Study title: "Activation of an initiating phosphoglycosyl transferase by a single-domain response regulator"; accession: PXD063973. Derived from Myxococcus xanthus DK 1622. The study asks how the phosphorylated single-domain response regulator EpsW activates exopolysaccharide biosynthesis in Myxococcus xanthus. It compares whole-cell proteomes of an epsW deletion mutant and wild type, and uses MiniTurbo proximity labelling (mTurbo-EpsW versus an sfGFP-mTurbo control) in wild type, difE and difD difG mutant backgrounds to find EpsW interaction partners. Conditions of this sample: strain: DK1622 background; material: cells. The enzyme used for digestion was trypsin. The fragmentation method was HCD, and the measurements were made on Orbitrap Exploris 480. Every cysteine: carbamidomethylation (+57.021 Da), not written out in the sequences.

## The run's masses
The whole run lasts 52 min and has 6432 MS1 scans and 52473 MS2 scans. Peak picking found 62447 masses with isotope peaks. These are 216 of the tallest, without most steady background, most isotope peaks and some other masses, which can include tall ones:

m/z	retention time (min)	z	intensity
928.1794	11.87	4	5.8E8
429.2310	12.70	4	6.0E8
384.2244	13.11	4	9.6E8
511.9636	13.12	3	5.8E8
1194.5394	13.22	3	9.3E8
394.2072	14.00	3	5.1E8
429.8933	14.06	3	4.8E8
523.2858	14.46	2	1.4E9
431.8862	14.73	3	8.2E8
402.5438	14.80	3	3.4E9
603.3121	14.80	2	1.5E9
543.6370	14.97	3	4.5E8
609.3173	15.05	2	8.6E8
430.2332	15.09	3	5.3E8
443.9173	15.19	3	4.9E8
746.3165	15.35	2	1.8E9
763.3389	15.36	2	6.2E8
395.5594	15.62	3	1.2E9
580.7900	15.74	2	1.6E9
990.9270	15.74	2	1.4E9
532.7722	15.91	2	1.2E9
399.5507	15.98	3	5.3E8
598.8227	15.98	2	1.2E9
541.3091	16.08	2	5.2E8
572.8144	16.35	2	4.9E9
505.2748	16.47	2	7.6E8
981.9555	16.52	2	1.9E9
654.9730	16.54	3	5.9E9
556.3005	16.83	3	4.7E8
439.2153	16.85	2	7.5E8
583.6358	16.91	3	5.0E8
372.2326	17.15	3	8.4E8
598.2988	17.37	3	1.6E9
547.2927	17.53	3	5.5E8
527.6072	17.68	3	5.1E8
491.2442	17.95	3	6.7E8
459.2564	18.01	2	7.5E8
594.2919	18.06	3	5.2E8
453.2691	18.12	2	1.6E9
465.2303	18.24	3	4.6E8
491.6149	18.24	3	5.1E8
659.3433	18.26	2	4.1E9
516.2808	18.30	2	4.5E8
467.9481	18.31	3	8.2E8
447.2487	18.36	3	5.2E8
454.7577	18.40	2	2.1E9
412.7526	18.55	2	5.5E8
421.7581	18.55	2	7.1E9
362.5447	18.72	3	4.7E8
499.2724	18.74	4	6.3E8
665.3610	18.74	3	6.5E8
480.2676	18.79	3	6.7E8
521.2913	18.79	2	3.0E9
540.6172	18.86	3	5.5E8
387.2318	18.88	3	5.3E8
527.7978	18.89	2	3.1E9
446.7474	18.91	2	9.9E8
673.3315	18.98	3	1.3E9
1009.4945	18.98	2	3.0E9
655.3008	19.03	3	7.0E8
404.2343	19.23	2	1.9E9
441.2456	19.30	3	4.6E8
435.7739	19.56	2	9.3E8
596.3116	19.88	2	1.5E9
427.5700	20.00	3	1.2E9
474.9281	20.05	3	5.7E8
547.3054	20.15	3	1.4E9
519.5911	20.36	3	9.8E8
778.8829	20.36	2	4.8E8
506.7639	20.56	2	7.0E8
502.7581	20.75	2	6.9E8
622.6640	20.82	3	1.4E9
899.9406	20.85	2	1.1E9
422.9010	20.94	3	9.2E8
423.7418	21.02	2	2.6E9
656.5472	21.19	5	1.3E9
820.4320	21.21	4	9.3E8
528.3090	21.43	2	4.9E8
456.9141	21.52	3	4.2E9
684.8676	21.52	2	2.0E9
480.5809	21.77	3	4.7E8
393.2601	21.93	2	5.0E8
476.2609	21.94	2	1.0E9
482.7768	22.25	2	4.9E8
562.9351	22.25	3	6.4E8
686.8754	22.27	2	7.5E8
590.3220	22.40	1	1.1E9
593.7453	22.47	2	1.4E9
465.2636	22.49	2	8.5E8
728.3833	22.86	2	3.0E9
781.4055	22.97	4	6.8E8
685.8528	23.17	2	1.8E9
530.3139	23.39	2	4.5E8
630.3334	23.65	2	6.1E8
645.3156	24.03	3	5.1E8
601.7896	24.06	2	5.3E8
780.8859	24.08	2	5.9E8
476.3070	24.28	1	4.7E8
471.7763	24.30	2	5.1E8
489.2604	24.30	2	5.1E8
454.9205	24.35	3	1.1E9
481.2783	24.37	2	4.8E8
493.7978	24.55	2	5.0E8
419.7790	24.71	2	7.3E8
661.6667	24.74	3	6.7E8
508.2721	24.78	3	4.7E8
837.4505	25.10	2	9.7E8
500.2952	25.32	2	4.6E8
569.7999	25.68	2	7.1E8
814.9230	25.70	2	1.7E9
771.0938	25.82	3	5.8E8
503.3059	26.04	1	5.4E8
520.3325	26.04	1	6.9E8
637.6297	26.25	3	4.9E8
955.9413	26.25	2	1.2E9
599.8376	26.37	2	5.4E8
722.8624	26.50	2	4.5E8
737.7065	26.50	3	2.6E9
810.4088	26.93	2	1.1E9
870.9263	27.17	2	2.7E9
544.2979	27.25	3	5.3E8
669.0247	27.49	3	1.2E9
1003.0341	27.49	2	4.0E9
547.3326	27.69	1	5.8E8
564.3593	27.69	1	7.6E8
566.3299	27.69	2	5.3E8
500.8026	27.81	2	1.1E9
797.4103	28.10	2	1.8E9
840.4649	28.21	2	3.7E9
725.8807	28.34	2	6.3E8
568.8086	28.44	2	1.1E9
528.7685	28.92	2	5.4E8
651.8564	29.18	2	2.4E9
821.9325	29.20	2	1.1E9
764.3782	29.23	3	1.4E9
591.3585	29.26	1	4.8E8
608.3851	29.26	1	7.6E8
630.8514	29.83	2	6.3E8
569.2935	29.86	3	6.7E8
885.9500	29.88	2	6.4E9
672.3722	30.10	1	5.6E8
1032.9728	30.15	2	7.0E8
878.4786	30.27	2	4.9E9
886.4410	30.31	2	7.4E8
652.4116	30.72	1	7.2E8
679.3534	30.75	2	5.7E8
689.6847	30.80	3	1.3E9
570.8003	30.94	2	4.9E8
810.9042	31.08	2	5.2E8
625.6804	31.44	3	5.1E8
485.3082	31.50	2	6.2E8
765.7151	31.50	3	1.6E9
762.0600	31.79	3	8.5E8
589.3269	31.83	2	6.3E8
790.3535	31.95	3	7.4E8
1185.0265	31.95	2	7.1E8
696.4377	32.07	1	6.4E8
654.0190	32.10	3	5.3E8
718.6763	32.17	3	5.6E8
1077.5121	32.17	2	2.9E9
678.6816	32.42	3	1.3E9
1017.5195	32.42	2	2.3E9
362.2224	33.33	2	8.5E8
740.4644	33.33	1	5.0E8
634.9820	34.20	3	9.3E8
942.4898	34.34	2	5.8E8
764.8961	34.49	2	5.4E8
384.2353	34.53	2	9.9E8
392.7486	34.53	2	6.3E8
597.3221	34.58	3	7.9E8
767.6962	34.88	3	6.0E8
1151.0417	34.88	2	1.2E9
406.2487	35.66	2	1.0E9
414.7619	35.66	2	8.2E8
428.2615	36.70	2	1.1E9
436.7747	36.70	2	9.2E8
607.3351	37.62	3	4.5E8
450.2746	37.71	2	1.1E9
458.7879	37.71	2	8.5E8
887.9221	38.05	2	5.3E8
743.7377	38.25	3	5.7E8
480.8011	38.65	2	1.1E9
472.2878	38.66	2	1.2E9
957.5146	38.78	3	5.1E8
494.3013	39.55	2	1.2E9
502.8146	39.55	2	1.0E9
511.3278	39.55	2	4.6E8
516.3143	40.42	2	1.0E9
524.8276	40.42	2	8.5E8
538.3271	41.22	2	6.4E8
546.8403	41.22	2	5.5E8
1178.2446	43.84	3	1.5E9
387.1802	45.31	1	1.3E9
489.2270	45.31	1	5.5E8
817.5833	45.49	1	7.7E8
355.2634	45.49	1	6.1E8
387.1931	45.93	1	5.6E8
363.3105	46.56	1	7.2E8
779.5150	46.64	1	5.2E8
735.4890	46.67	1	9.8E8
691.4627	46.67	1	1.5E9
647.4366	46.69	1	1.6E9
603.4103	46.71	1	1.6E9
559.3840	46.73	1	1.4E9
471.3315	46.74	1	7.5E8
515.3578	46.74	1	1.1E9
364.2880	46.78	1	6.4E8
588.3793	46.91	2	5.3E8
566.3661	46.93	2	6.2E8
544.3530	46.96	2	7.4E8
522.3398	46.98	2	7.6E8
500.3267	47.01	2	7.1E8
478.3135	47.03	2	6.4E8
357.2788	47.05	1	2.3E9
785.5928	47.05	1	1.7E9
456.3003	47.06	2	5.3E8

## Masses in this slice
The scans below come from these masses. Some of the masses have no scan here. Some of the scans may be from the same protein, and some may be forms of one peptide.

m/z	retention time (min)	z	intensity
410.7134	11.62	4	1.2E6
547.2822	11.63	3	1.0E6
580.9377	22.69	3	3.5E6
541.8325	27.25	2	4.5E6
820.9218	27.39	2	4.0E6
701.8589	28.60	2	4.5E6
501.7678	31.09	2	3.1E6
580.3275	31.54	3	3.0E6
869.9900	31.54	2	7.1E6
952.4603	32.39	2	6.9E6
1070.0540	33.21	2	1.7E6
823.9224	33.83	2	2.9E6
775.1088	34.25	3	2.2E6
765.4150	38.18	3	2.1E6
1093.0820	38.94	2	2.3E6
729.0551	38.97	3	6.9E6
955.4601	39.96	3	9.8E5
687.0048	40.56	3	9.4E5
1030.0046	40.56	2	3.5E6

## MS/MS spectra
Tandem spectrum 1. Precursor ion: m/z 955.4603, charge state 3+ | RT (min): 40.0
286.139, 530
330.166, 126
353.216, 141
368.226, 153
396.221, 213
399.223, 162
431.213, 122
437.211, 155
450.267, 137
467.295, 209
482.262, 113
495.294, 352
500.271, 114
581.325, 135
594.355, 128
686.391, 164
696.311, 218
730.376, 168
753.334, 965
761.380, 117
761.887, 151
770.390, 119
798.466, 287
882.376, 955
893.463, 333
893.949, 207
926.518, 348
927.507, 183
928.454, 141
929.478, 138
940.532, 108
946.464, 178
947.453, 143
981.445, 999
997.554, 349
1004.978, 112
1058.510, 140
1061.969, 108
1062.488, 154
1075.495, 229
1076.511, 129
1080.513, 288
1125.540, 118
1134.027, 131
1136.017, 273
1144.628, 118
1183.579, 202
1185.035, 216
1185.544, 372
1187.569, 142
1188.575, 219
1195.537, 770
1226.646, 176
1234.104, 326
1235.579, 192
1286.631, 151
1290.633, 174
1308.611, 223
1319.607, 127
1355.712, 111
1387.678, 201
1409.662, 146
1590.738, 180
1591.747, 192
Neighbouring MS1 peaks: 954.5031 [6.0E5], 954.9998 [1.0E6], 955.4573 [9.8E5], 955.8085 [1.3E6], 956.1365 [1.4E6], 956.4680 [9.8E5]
Top candidate: AGGPLVVFDCASVSDSLIESELFGHEK isolated at M+1 (fairly high)
Protein: Sigma-54 dependent transcriptional regulator, Fis family (MXAN_1345, Q1DCM1)
Fragment assignments:
730.38 y6
946.46 y8
1075.50 y9
1188.58 y10
1590.74 y14
1061.97 y19 2+
1185.04 y21 2+
396.22 b5
495.29 b6
594.36 b7
928.45 y8-H2O
1387.68 y26-H2O 2+
368.23 a5
467.30 a6
1185.54 y21 2+ iso1
1591.75 y14 iso1

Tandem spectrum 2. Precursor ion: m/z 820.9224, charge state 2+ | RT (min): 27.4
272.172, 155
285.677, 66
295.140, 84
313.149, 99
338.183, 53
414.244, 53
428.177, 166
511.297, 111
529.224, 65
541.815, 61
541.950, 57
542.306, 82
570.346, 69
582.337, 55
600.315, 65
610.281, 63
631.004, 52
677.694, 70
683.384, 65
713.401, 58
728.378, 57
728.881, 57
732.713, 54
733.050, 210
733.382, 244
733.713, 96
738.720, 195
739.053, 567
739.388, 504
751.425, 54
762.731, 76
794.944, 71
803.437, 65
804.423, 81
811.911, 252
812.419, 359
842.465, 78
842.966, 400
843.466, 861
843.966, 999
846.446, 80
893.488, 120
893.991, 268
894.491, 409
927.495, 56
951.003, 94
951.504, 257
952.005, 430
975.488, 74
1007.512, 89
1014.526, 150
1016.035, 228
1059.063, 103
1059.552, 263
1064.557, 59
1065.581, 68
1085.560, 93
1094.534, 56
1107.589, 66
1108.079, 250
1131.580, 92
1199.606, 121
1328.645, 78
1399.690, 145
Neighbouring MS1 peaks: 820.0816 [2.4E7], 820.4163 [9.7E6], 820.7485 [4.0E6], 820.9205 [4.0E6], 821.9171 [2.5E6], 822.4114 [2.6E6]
Top candidate: QLAENASDVLYVYR (fairly high)
Protein: histidine kinase (MXAN_0195, Q1DFU6)
Fragment assignments:
338.18 y2
600.32 y4
713.40 y5
927.50 y7
1014.53 y8
1085.56 y9
1199.61 y10
1328.65 y11
1399.69 y12
610.28 b6-NH3
811.91 precursor-H2O 2+
812.42 precursor-H2O 2+ iso1

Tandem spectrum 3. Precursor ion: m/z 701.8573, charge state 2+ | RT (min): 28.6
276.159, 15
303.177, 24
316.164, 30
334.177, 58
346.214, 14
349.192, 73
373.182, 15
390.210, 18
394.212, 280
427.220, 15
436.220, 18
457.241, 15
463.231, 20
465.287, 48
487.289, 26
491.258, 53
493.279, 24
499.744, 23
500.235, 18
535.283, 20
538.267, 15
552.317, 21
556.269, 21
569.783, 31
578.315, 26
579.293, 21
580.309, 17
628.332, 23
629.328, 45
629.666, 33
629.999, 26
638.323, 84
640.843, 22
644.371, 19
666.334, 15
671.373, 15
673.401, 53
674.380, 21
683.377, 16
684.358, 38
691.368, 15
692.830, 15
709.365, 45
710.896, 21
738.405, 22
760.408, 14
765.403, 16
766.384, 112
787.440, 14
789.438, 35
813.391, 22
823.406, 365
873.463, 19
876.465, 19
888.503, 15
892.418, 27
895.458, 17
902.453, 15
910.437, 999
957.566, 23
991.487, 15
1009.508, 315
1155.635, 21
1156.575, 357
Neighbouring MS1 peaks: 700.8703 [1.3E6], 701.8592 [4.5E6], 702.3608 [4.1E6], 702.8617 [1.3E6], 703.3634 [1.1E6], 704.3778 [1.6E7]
Top candidate: FVFVSGGAFTSGAR (high)
Protein: histidine kinase (MXAN_0195, Q1DFU6)
Fragment assignments:
303.18 y3
390.21 y4
491.26 y5
638.32 y6
709.37 y7
766.38 y8
823.41 y9
910.44 y10
1009.51 y11
1156.58 y12
394.21 b3
493.28 b4
580.31 b5
373.18 y4-NH3
991.49 y11-H2O
569.78 y12-H2O 2+
465.29 a4
552.32 a5
316.16 internal FVS-H2O
334.18 internal FVS
346.21 internal VFV

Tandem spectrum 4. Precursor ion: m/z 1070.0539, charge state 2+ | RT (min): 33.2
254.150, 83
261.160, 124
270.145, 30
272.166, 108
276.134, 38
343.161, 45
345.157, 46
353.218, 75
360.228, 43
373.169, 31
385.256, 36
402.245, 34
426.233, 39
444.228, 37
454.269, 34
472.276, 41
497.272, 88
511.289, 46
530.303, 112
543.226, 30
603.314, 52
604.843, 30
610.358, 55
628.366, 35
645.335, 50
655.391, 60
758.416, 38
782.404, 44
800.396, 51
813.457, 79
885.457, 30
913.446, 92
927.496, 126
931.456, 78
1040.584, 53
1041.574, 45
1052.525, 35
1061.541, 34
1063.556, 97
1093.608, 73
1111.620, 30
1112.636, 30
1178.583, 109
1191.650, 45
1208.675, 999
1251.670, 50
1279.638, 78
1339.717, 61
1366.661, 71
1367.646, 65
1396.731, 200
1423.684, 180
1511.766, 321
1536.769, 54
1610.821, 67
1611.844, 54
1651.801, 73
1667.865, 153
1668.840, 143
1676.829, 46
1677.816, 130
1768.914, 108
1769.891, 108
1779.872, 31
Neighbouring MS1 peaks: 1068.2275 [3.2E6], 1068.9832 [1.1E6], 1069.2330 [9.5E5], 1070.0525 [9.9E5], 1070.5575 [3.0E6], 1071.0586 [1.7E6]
Top candidate: FLVQDLGSTN(+0.98)GTFLDGAQVR (fairly high)
Protein: Sigma-54 dependent transcriptional regulator, Fis family (MXAN_1345, Q1DCM1)
Fragment assignments:
402.25 y3
530.30 y5
645.34 y6
758.42 y7
1063.56 y10
1178.58 y11
1279.64 y12
1366.66 y13
1423.68 y14
1536.77 y15
1651.80 y16
1779.87 y17
261.16 b2
360.23 b3
603.31 b5
931.46 y18-NH3 2+
1061.54 precursor-NH3 2+
343.16 internal VQD

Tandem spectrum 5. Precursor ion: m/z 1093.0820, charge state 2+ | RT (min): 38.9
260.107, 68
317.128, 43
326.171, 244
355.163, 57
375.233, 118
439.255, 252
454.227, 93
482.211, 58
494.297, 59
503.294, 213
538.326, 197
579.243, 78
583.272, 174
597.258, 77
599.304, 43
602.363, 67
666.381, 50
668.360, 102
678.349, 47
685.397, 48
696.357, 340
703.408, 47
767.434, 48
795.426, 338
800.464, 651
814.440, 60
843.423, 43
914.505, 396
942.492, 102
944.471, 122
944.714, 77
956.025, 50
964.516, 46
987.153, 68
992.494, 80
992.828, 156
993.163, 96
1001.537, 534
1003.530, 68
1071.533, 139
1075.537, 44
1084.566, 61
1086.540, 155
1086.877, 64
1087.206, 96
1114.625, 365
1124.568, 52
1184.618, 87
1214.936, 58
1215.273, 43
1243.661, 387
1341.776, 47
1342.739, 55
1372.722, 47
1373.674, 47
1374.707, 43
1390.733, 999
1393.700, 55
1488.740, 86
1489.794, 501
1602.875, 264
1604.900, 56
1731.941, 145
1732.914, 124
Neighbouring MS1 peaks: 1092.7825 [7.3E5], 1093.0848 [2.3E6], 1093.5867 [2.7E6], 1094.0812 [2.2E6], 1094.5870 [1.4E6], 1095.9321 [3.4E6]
Top candidate: AGEPVELVFELSNPTVQSLR (high)
Protein: Extracellular protease domain protein (MXAN_6539, Q1CY62)
Fragment assignments:
375.23 y3
503.29 y4
602.36 y5
703.41 y6
800.46 y7
914.51 y8
1001.54 y9
1114.63 y10
1243.66 y11
1390.73 y12
1489.79 y13
1602.88 y14
1731.94 y15
964.52 y17 2+
355.16 b4
454.23 b5
583.27 b6
696.36 b7
795.43 b8
942.49 b9
1071.53 b10
1184.62 b11
685.40 y6-H2O
1372.72 y12-H2O
956.03 y17-NH3 2+
678.35 b7-H2O
668.36 a7
767.43 a8
1084.57 precursor-NH3 2+
326.17 internal EPV
439.26 internal PVEL
538.33 internal PVELV

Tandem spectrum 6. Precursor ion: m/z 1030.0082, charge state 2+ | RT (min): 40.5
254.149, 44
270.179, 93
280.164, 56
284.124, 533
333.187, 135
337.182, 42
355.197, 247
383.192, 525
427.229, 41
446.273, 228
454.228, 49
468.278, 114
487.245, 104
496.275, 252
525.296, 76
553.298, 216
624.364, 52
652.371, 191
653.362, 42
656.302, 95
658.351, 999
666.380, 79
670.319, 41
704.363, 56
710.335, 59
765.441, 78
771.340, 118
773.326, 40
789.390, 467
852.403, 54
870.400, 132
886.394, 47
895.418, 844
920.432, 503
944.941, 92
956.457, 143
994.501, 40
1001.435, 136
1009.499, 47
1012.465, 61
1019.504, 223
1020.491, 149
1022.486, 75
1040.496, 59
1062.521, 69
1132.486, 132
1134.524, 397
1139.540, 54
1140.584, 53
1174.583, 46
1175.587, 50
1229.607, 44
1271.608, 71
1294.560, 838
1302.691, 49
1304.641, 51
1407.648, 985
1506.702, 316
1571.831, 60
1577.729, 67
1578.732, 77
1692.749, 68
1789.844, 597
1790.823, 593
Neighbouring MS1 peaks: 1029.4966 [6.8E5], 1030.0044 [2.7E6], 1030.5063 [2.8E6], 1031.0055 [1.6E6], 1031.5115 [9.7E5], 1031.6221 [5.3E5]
Top candidate: GLVPDAVLCDVMMPDLTGR (high)
Protein: histidine kinase (MXAN_0195, Q1DFU6)
Fragment assignments:
333.19 y3
446.27 y4
658.35 y6
789.39 y7
920.43 y8
1019.50 y9
1134.52 y10
1294.56 y11
1407.65 y12
1506.70 y13
1577.73 y14
1692.75 y15
1789.84 y16
895.42 y16 2+
944.94 y17 2+
270.18 b3
553.30 b6
652.37 b7
765.44 b8
1040.50 b10
1022.49 b10-H2O
284.12 internal PDA
383.19 internal VPDA
496.28 internal PDAVL
656.30 internal PDAVLC
1578.73 y14 iso1

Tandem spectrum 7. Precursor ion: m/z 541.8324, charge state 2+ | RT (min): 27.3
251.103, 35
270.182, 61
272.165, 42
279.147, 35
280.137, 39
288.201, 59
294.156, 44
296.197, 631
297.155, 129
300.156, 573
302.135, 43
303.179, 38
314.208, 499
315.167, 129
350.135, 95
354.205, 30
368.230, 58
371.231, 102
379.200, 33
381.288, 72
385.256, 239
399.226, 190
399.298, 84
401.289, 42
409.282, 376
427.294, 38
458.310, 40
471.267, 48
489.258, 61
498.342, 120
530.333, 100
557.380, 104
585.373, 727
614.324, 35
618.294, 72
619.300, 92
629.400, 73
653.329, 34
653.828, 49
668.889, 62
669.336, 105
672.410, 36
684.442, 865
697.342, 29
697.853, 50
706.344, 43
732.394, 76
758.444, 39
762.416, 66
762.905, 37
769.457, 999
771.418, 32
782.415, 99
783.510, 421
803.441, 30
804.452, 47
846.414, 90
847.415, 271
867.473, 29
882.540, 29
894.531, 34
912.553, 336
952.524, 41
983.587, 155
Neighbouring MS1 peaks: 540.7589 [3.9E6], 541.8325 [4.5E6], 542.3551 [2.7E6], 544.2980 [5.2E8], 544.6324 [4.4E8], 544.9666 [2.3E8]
Top candidate: VAEVVSLPLR (high)
Protein: histidine kinase (MXAN_0195, Q1DFU6)
Fragment assignments:
288.20 y2
385.26 y3
498.34 y4
585.37 y5
684.44 y6
783.51 y7
912.55 y8
983.59 y9
300.16 b3
399.23 b4
368.23 y3-NH3
371.23 a4
Likely co-fragmented peptide: VGHPSDVVKVGDDVEVEILR (4+), giving b3 294.16, y3 401.29, y4 530.33, y5 629.40, y6 758.44

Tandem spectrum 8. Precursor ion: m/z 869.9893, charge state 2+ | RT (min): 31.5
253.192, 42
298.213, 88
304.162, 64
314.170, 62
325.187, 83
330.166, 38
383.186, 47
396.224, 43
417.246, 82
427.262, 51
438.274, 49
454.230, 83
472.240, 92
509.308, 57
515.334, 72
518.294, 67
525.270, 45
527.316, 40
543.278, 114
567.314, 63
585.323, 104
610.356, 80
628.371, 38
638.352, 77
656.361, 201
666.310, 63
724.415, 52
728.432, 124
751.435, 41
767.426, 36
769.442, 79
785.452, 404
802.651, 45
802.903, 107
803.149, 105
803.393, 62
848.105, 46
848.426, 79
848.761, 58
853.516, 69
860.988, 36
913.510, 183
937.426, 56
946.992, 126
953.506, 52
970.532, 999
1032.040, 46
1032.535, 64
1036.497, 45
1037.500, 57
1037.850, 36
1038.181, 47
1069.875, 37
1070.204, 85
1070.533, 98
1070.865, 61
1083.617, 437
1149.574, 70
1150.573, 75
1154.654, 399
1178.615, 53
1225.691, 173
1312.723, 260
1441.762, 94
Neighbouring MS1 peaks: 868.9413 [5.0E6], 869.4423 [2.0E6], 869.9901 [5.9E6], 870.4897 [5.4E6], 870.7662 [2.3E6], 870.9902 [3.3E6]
Top candidate: LALESAALGQGPLTLER (high)
Protein: Cytochrome P450 family protein (MXAN_1743, Q1DBI0)
Fragment assignments:
304.16 y2
417.25 y3
518.29 y4
728.43 y6
785.45 y7
913.51 y8
970.53 y9
1083.62 y10
1154.65 y11
1225.69 y12
1312.72 y13
1441.76 y14
298.21 b3
585.32 b6
656.36 b7
769.44 b8
953.51 y9-NH3
567.31 b6-H2O
638.35 b7-H2O
751.44 b8-H2O
628.37 a7
860.99 precursor-H2O 2+
314.17 internal ALE
330.17 internal LES
396.22 internal QGPL

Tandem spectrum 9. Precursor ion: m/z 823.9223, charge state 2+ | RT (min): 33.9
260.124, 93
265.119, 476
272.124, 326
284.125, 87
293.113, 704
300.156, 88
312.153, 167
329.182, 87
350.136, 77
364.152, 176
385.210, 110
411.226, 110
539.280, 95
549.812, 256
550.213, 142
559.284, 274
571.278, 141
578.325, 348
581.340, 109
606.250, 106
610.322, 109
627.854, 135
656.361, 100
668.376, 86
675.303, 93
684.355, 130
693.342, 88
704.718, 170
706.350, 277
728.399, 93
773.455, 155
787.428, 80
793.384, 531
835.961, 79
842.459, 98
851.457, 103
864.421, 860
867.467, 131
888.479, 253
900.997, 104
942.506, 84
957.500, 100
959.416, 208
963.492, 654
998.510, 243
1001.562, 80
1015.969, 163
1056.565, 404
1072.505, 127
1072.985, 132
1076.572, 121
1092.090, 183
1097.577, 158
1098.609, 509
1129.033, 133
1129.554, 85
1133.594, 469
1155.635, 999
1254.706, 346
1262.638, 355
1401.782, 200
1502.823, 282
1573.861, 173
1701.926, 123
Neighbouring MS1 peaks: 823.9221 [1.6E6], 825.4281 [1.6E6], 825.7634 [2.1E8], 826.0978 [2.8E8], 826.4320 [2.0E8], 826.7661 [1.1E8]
Top candidate: GDVIEGLVASFPASER (high)
Protein: histidine kinase (MXAN_0195, Q1DFU6)
Fragment assignments:
559.28 y5
706.35 y6
793.38 y7
864.42 y8
963.49 y9
1076.57 y10
1133.59 y11
1262.64 y12
272.12 b3
385.21 b4
571.28 b6
684.36 b7
656.36 a7
300.16 internal IEG

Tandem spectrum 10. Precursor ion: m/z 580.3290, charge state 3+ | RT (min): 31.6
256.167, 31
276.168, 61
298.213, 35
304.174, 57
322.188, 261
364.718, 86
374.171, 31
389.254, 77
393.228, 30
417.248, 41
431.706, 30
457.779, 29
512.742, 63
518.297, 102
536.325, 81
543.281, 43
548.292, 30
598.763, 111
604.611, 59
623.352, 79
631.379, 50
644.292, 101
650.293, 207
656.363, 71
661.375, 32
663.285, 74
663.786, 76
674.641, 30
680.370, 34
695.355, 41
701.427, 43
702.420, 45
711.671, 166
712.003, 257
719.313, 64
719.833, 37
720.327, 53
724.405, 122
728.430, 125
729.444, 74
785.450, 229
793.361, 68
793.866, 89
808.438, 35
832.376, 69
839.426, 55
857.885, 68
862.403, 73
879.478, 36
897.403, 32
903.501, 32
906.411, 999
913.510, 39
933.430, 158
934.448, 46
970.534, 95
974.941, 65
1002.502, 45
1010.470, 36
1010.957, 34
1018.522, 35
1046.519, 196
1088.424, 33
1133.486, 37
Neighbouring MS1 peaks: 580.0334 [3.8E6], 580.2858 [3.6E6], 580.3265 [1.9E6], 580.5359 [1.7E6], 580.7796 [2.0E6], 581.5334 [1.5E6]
Same neutral mass as scan 8, at another charge and at about the same time. The peaks in common include scan 8's b3, b7, y3, y4, y6, y7, y8 and y9.
Top candidate: LALESAALGQGPLTLER (high)
Protein: Cytochrome P450 family protein (MXAN_1743, Q1DBI0)
Fragment assignments:
417.25 y3
518.30 y4
631.38 y5
728.43 y6
364.72 y6 2+
785.45 y7
393.23 y7 2+
913.51 y8
970.53 y9
298.21 b3
656.36 b7

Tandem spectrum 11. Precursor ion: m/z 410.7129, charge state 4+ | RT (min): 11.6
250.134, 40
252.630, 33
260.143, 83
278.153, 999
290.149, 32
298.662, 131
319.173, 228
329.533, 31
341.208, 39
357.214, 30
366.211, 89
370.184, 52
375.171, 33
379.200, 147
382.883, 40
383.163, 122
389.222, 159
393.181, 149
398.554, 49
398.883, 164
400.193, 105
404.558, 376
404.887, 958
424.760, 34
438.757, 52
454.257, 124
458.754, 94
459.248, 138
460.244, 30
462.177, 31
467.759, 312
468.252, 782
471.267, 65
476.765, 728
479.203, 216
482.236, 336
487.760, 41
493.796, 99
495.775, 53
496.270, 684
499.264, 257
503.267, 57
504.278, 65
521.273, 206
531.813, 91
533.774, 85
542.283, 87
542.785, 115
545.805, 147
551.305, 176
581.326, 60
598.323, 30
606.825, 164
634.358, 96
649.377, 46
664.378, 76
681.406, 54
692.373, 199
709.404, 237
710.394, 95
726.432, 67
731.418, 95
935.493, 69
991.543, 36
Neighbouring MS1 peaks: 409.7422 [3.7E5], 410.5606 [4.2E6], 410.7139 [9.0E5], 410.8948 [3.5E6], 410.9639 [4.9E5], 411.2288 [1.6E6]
Top candidate: ILREHQVDVACSGR (high)
Protein: histidine kinase (MXAN_0195, Q1DFU6)
Fragment assignments:
319.17 y3
479.20 y4
649.38 b5
389.22 b6 2+
438.76 b7 2+
991.54 b8
496.27 b8 2+
545.81 b9 2+
581.33 b10 2+
462.18 y4-NH3
487.76 b8-NH3 2+

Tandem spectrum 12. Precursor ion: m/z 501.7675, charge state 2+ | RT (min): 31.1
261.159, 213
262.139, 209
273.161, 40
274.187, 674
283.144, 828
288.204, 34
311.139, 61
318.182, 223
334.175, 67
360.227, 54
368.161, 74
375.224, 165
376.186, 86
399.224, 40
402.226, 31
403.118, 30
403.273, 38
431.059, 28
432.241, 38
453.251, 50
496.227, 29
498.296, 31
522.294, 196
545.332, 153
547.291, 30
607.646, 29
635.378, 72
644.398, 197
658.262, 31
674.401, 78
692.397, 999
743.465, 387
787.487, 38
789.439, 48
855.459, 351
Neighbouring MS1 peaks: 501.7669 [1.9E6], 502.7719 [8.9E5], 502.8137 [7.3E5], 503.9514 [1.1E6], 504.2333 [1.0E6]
Top candidate: FYGLFLDK (high)
Protein: Cytochrome P450 family protein (MXAN_1743, Q1DBI0)
Fragment assignments:
262.14 y2
375.22 y3
522.29 y4
635.38 y5
692.40 y6
855.46 y7
311.14 b2
368.16 b3
283.14 a2
318.18 internal GLF
334.18 internal YGL
376.19 internal FLD
Likely co-fragmented peptide: FLVVLGEVK (2+), giving b2 261.16, b3 360.23, y5 545.33, y6 644.40, y7 743.47

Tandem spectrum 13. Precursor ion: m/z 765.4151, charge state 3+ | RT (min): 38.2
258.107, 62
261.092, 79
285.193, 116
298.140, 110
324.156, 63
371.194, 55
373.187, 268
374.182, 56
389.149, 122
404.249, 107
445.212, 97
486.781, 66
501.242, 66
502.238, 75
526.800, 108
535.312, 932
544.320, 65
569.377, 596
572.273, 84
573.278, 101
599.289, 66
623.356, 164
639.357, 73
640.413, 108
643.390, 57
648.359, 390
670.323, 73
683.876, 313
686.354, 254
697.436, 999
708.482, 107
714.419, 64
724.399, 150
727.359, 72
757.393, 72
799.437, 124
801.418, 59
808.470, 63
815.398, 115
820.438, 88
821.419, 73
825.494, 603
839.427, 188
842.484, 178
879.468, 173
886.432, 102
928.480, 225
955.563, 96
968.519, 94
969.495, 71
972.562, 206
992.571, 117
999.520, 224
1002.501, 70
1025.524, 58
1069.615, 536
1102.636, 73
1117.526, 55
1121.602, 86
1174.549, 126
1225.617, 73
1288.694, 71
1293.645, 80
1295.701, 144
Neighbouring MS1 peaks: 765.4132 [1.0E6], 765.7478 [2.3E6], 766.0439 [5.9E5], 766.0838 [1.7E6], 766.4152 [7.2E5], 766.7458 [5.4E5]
Top candidate: ALMEQLLEAPEPFQGAPVVVR (high)
Protein: histidine kinase (MXAN_0195, Q1DFU6)
Fragment assignments:
569.38 y5
285.19 y5 2+
640.41 y6
697.44 y7
825.49 y8
972.56 y9
486.78 y9 2+
1069.62 y10
535.31 y10 2+
1295.70 y12
648.36 y12 2+
683.88 y13 2+
445.21 b4
686.35 b6
799.44 b7
928.48 b8
999.52 b9
1225.62 b11
808.47 y8-NH3
526.80 y10-NH3 2+
639.36 y12-H2O 2+
258.11 internal EQ
261.09 internal ME
298.14 internal EAP
324.16 internal PEP
371.19 internal EQL
373.19 internal PFQ
389.15 internal MEQ
501.24 internal PFQGA
Likely co-fragmented peptide: AILAHPEFIEGDYDTSFLTR (3+), giving y6 724.40, y7 839.43, b8 879.47, b10 1121.60, b12 1293.65

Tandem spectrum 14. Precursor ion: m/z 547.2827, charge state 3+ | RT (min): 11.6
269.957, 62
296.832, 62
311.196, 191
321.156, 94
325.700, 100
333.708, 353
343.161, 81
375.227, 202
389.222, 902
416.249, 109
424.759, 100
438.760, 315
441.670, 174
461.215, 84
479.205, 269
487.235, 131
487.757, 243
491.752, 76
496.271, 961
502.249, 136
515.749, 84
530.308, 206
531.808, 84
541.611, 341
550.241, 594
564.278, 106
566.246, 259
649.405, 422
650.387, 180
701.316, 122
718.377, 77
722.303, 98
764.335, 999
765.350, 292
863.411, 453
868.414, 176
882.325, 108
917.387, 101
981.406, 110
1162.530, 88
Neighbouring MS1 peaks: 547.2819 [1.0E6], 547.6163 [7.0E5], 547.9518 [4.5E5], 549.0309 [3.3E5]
The same neutral mass as scan 11, in a different charge state and at about the same time. The peaks in common include that scan's b6 2+, b7 2+, b8 2+ and y4.
Top candidate: ILREHQVDVACSGR (fairly high)
Protein: histidine kinase (MXAN_0195, Q1DFU6)
Fragment assignments:
479.21 y4
550.24 y5
764.34 y7
863.41 y8
389.22 b6 2+
438.76 b7 2+
496.27 b8 2+
487.24 y9-H2O 2+
487.76 b8-NH3 2+
541.61 precursor-NH3 3+
343.16 internal QVD

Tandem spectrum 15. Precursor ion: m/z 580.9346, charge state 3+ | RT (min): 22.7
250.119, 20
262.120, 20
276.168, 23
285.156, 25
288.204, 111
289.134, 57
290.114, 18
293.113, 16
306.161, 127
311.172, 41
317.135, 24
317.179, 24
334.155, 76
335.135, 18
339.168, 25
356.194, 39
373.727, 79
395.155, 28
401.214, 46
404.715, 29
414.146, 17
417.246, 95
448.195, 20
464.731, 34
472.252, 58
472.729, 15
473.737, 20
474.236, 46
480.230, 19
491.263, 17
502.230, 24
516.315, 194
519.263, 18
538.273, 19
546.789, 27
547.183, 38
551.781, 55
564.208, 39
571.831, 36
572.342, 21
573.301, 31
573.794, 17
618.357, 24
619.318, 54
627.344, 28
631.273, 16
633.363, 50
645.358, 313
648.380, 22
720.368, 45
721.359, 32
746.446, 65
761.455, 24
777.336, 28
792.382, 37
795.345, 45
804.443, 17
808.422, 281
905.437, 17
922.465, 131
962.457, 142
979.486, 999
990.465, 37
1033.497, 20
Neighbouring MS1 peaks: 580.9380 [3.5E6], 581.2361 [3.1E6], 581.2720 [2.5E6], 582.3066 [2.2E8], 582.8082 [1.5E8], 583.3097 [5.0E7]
Top candidate: DPSHWTAPETFAPER (fairly high)
Protein: Cytochrome P450 family protein (MXAN_1743, Q1DBI0)
Fragment assignments:
401.21 y3
472.25 y4
619.32 y5
720.37 y6
473.74 y8 2+
795.35 b7
464.73 y8-H2O 2+
777.34 b7-H2O

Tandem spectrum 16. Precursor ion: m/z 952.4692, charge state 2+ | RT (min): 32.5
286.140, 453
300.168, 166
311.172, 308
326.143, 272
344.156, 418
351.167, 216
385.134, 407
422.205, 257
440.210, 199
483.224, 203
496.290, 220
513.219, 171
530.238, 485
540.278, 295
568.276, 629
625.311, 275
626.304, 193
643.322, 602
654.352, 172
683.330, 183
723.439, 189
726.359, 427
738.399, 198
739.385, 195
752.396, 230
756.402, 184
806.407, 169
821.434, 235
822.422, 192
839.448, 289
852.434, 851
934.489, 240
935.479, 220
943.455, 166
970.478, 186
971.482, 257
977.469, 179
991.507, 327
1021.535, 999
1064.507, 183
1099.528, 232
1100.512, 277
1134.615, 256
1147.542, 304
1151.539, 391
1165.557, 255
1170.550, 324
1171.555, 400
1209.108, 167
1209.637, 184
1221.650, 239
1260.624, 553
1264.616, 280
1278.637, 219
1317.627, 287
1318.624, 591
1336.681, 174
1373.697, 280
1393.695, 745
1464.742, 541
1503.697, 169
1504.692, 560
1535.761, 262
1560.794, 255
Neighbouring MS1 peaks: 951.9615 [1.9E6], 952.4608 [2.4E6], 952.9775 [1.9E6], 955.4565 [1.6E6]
Top candidate: EAPAAAGDSLPVEFTGPFK (fairly high)
Protein: Sigma-54 dependent transcriptional regulator, Fis family (MXAN_1345, Q1DCM1)
Fragment assignments:
1021.54 y9
1134.62 y10
1221.65 y11
1336.68 y12
1393.70 y13
1464.74 y14
1535.76 y15
852.43 y17 2+
440.21 b5
568.28 b7
351.17 b4-H2O
422.21 b5-H2O
540.28 a7
943.46 precursor-H2O 2+
311.17 internal APAA

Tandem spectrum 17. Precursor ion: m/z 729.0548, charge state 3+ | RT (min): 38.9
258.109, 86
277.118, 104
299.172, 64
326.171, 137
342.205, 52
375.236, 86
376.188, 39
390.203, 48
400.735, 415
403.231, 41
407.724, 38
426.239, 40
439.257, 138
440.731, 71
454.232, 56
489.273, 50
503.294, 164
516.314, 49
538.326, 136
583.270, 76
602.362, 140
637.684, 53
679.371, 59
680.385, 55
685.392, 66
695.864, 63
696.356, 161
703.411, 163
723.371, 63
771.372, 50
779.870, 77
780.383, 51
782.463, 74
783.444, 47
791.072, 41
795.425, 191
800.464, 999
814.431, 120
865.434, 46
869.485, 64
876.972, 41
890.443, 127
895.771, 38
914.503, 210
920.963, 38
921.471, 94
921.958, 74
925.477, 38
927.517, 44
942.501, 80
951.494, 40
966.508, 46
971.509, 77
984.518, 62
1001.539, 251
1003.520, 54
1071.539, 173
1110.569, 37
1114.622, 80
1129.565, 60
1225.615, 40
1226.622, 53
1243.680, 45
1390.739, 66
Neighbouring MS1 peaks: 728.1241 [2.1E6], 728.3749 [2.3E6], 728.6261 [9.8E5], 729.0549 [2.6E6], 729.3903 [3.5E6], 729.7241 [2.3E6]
Same neutral mass as scan 5, at another charge and at about the same time. The peaks in common include that scan's y4, y5, y6, y7, y8, y9, y10 and y12.
Top candidate: AGEPVELVFELSNPTVQSLR (high)
Protein: Extracellular protease domain protein (MXAN_6539, Q1CY62)
Fragment assignments:
375.24 y3
503.29 y4
602.36 y5
703.41 y6
800.46 y7
400.74 y7 2+
914.50 y8
1001.54 y9
1114.62 y10
1390.74 y12
695.86 y12 2+
258.11 b3
454.23 b5
583.27 b6
696.36 b7
795.43 b8
942.50 b9
1071.54 b10
783.44 y7-NH3
984.52 y9-NH3
277.12 internal FE
326.17 internal EPV
342.21 internal VEL
376.19 internal VFE
390.20 internal FEL
439.26 internal PVEL
489.27 internal ELVF
538.33 internal PVELV
685.39 internal PVELVF

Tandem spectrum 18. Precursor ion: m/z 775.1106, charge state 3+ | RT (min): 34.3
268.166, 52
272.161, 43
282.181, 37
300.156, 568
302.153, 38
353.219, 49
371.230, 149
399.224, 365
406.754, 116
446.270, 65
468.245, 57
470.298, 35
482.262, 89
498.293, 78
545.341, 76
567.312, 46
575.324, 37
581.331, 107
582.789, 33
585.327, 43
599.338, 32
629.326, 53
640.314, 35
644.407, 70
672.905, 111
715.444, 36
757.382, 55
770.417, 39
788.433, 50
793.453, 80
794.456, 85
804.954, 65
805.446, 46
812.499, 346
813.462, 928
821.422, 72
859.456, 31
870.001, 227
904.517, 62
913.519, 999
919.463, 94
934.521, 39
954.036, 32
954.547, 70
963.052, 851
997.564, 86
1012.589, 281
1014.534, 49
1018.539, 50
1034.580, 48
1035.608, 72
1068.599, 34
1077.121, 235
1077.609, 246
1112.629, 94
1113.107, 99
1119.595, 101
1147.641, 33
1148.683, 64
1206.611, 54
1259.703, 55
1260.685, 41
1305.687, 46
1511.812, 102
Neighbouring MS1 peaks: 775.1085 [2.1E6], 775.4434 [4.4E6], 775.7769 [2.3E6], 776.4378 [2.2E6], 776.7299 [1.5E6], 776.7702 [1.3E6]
Top candidate: VAEVVSLPLRFDGQPAVVSIAR (high)
Protein: histidine kinase (MXAN_0195, Q1DFU6)
Fragment assignments:
446.27 y4
545.34 y5
644.41 y6
715.44 y7
812.50 y8
406.75 y8 2+
813.46 y15 2+
870.00 y16 2+
913.52 y17 2+
963.05 y18 2+
1012.59 y19 2+
1112.63 y21 2+
300.16 b3
399.22 b4
498.29 b5
585.33 b6
1511.81 b14
904.52 y17-H2O 2+
954.55 y18-NH3 2+
1068.60 y20-NH3 2+
567.31 b6-H2O
272.16 a3
371.23 a4
470.30 a5
268.17 internal PAV
Likely co-fragmented peptide: MLVSTVMSNIGLER (2+), giving y8 919.46, y9 1018.54, y11 1206.61, y12 1305.69

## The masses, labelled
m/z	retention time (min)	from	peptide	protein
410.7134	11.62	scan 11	ILREHQVDVACSGR	histidine kinase (Q1DFU6)
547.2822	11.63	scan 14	ILREHQVDVACSGR	histidine kinase (Q1DFU6)
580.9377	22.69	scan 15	DPSHWTAPETFAPER	Cytochrome P450 family protein (Q1DBI0)
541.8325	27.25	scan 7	VAEVVSLPLR	histidine kinase (Q1DFU6)
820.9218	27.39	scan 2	QLAENASDVLYVYR	histidine kinase (Q1DFU6)
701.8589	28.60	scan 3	FVFVSGGAFTSGAR	histidine kinase (Q1DFU6)
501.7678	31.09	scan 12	FYGLFLDK	Cytochrome P450 family protein (Q1DBI0)
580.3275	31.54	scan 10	LALESAALGQGPLTLER	Cytochrome P450 family protein (Q1DBI0)
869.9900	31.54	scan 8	LALESAALGQGPLTLER	Cytochrome P450 family protein (Q1DBI0)
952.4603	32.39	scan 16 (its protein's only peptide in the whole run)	EAPAAAGDSLPVEFTGPFK	Sigma-54 dependent transcriptional regulator, Fis family (Q1DCM1) (rests on one peptide)
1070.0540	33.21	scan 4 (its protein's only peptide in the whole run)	FLVQDLGSTN(+0.98)GTFLDGAQVR	Sigma-54 dependent transcriptional regulator, Fis family (Q1DCM1) (rests on one peptide)
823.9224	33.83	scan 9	GDVIEGLVASFPASER	histidine kinase (Q1DFU6)
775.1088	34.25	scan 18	VAEVVSLPLRFDGQPAVVSIAR	histidine kinase (Q1DFU6)
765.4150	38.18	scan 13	ALMEQLLEAPEPFQGAPVVVR	histidine kinase (Q1DFU6)
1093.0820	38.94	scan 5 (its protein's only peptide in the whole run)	AGEPVELVFELSNPTVQSLR	Extracellular protease domain protein (Q1CY62) (rests on one peptide)
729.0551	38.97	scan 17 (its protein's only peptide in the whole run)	AGEPVELVFELSNPTVQSLR	Extracellular protease domain protein (Q1CY62) (rests on one peptide)
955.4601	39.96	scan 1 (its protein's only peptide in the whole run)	AGGPLVVFDCASVSDSLIESELFGHEK isolated at M+1	Sigma-54 dependent transcriptional regulator, Fis family (Q1DCM1) (rests on one peptide)
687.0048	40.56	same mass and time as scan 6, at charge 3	GLVPDAVLCDVMMPDLTGR	histidine kinase (Q1DFU6)
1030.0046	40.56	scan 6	GLVPDAVLCDVMMPDLTGR	histidine kinase (Q1DFU6)

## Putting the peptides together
- Scans 1, 4 and 16: 3 peptides of Sigma-54 dependent transcriptional regulator, Fis family (MXAN_1345, Q1DCM1). These scans cover residues 81-100, 187-213 and 381-399 of its 454 residues.
- Scans 2, 3, 6, 7, 9, 11, 13, 14 and 18: 8 peptides of histidine kinase (MXAN_0195, Q1DFU6). These scans cover residues 249-264, 338-351, 393-413, 541-562, 860-873, 882-900 and 917-930 of its 967 residues.
- Scans 8, 10, 12 and 15: 3 peptides of Cytochrome P450 family protein (MXAN_1743, Q1DBI0). These scans cover residues 220-227, 294-310 and 366-380 of its 478 residues.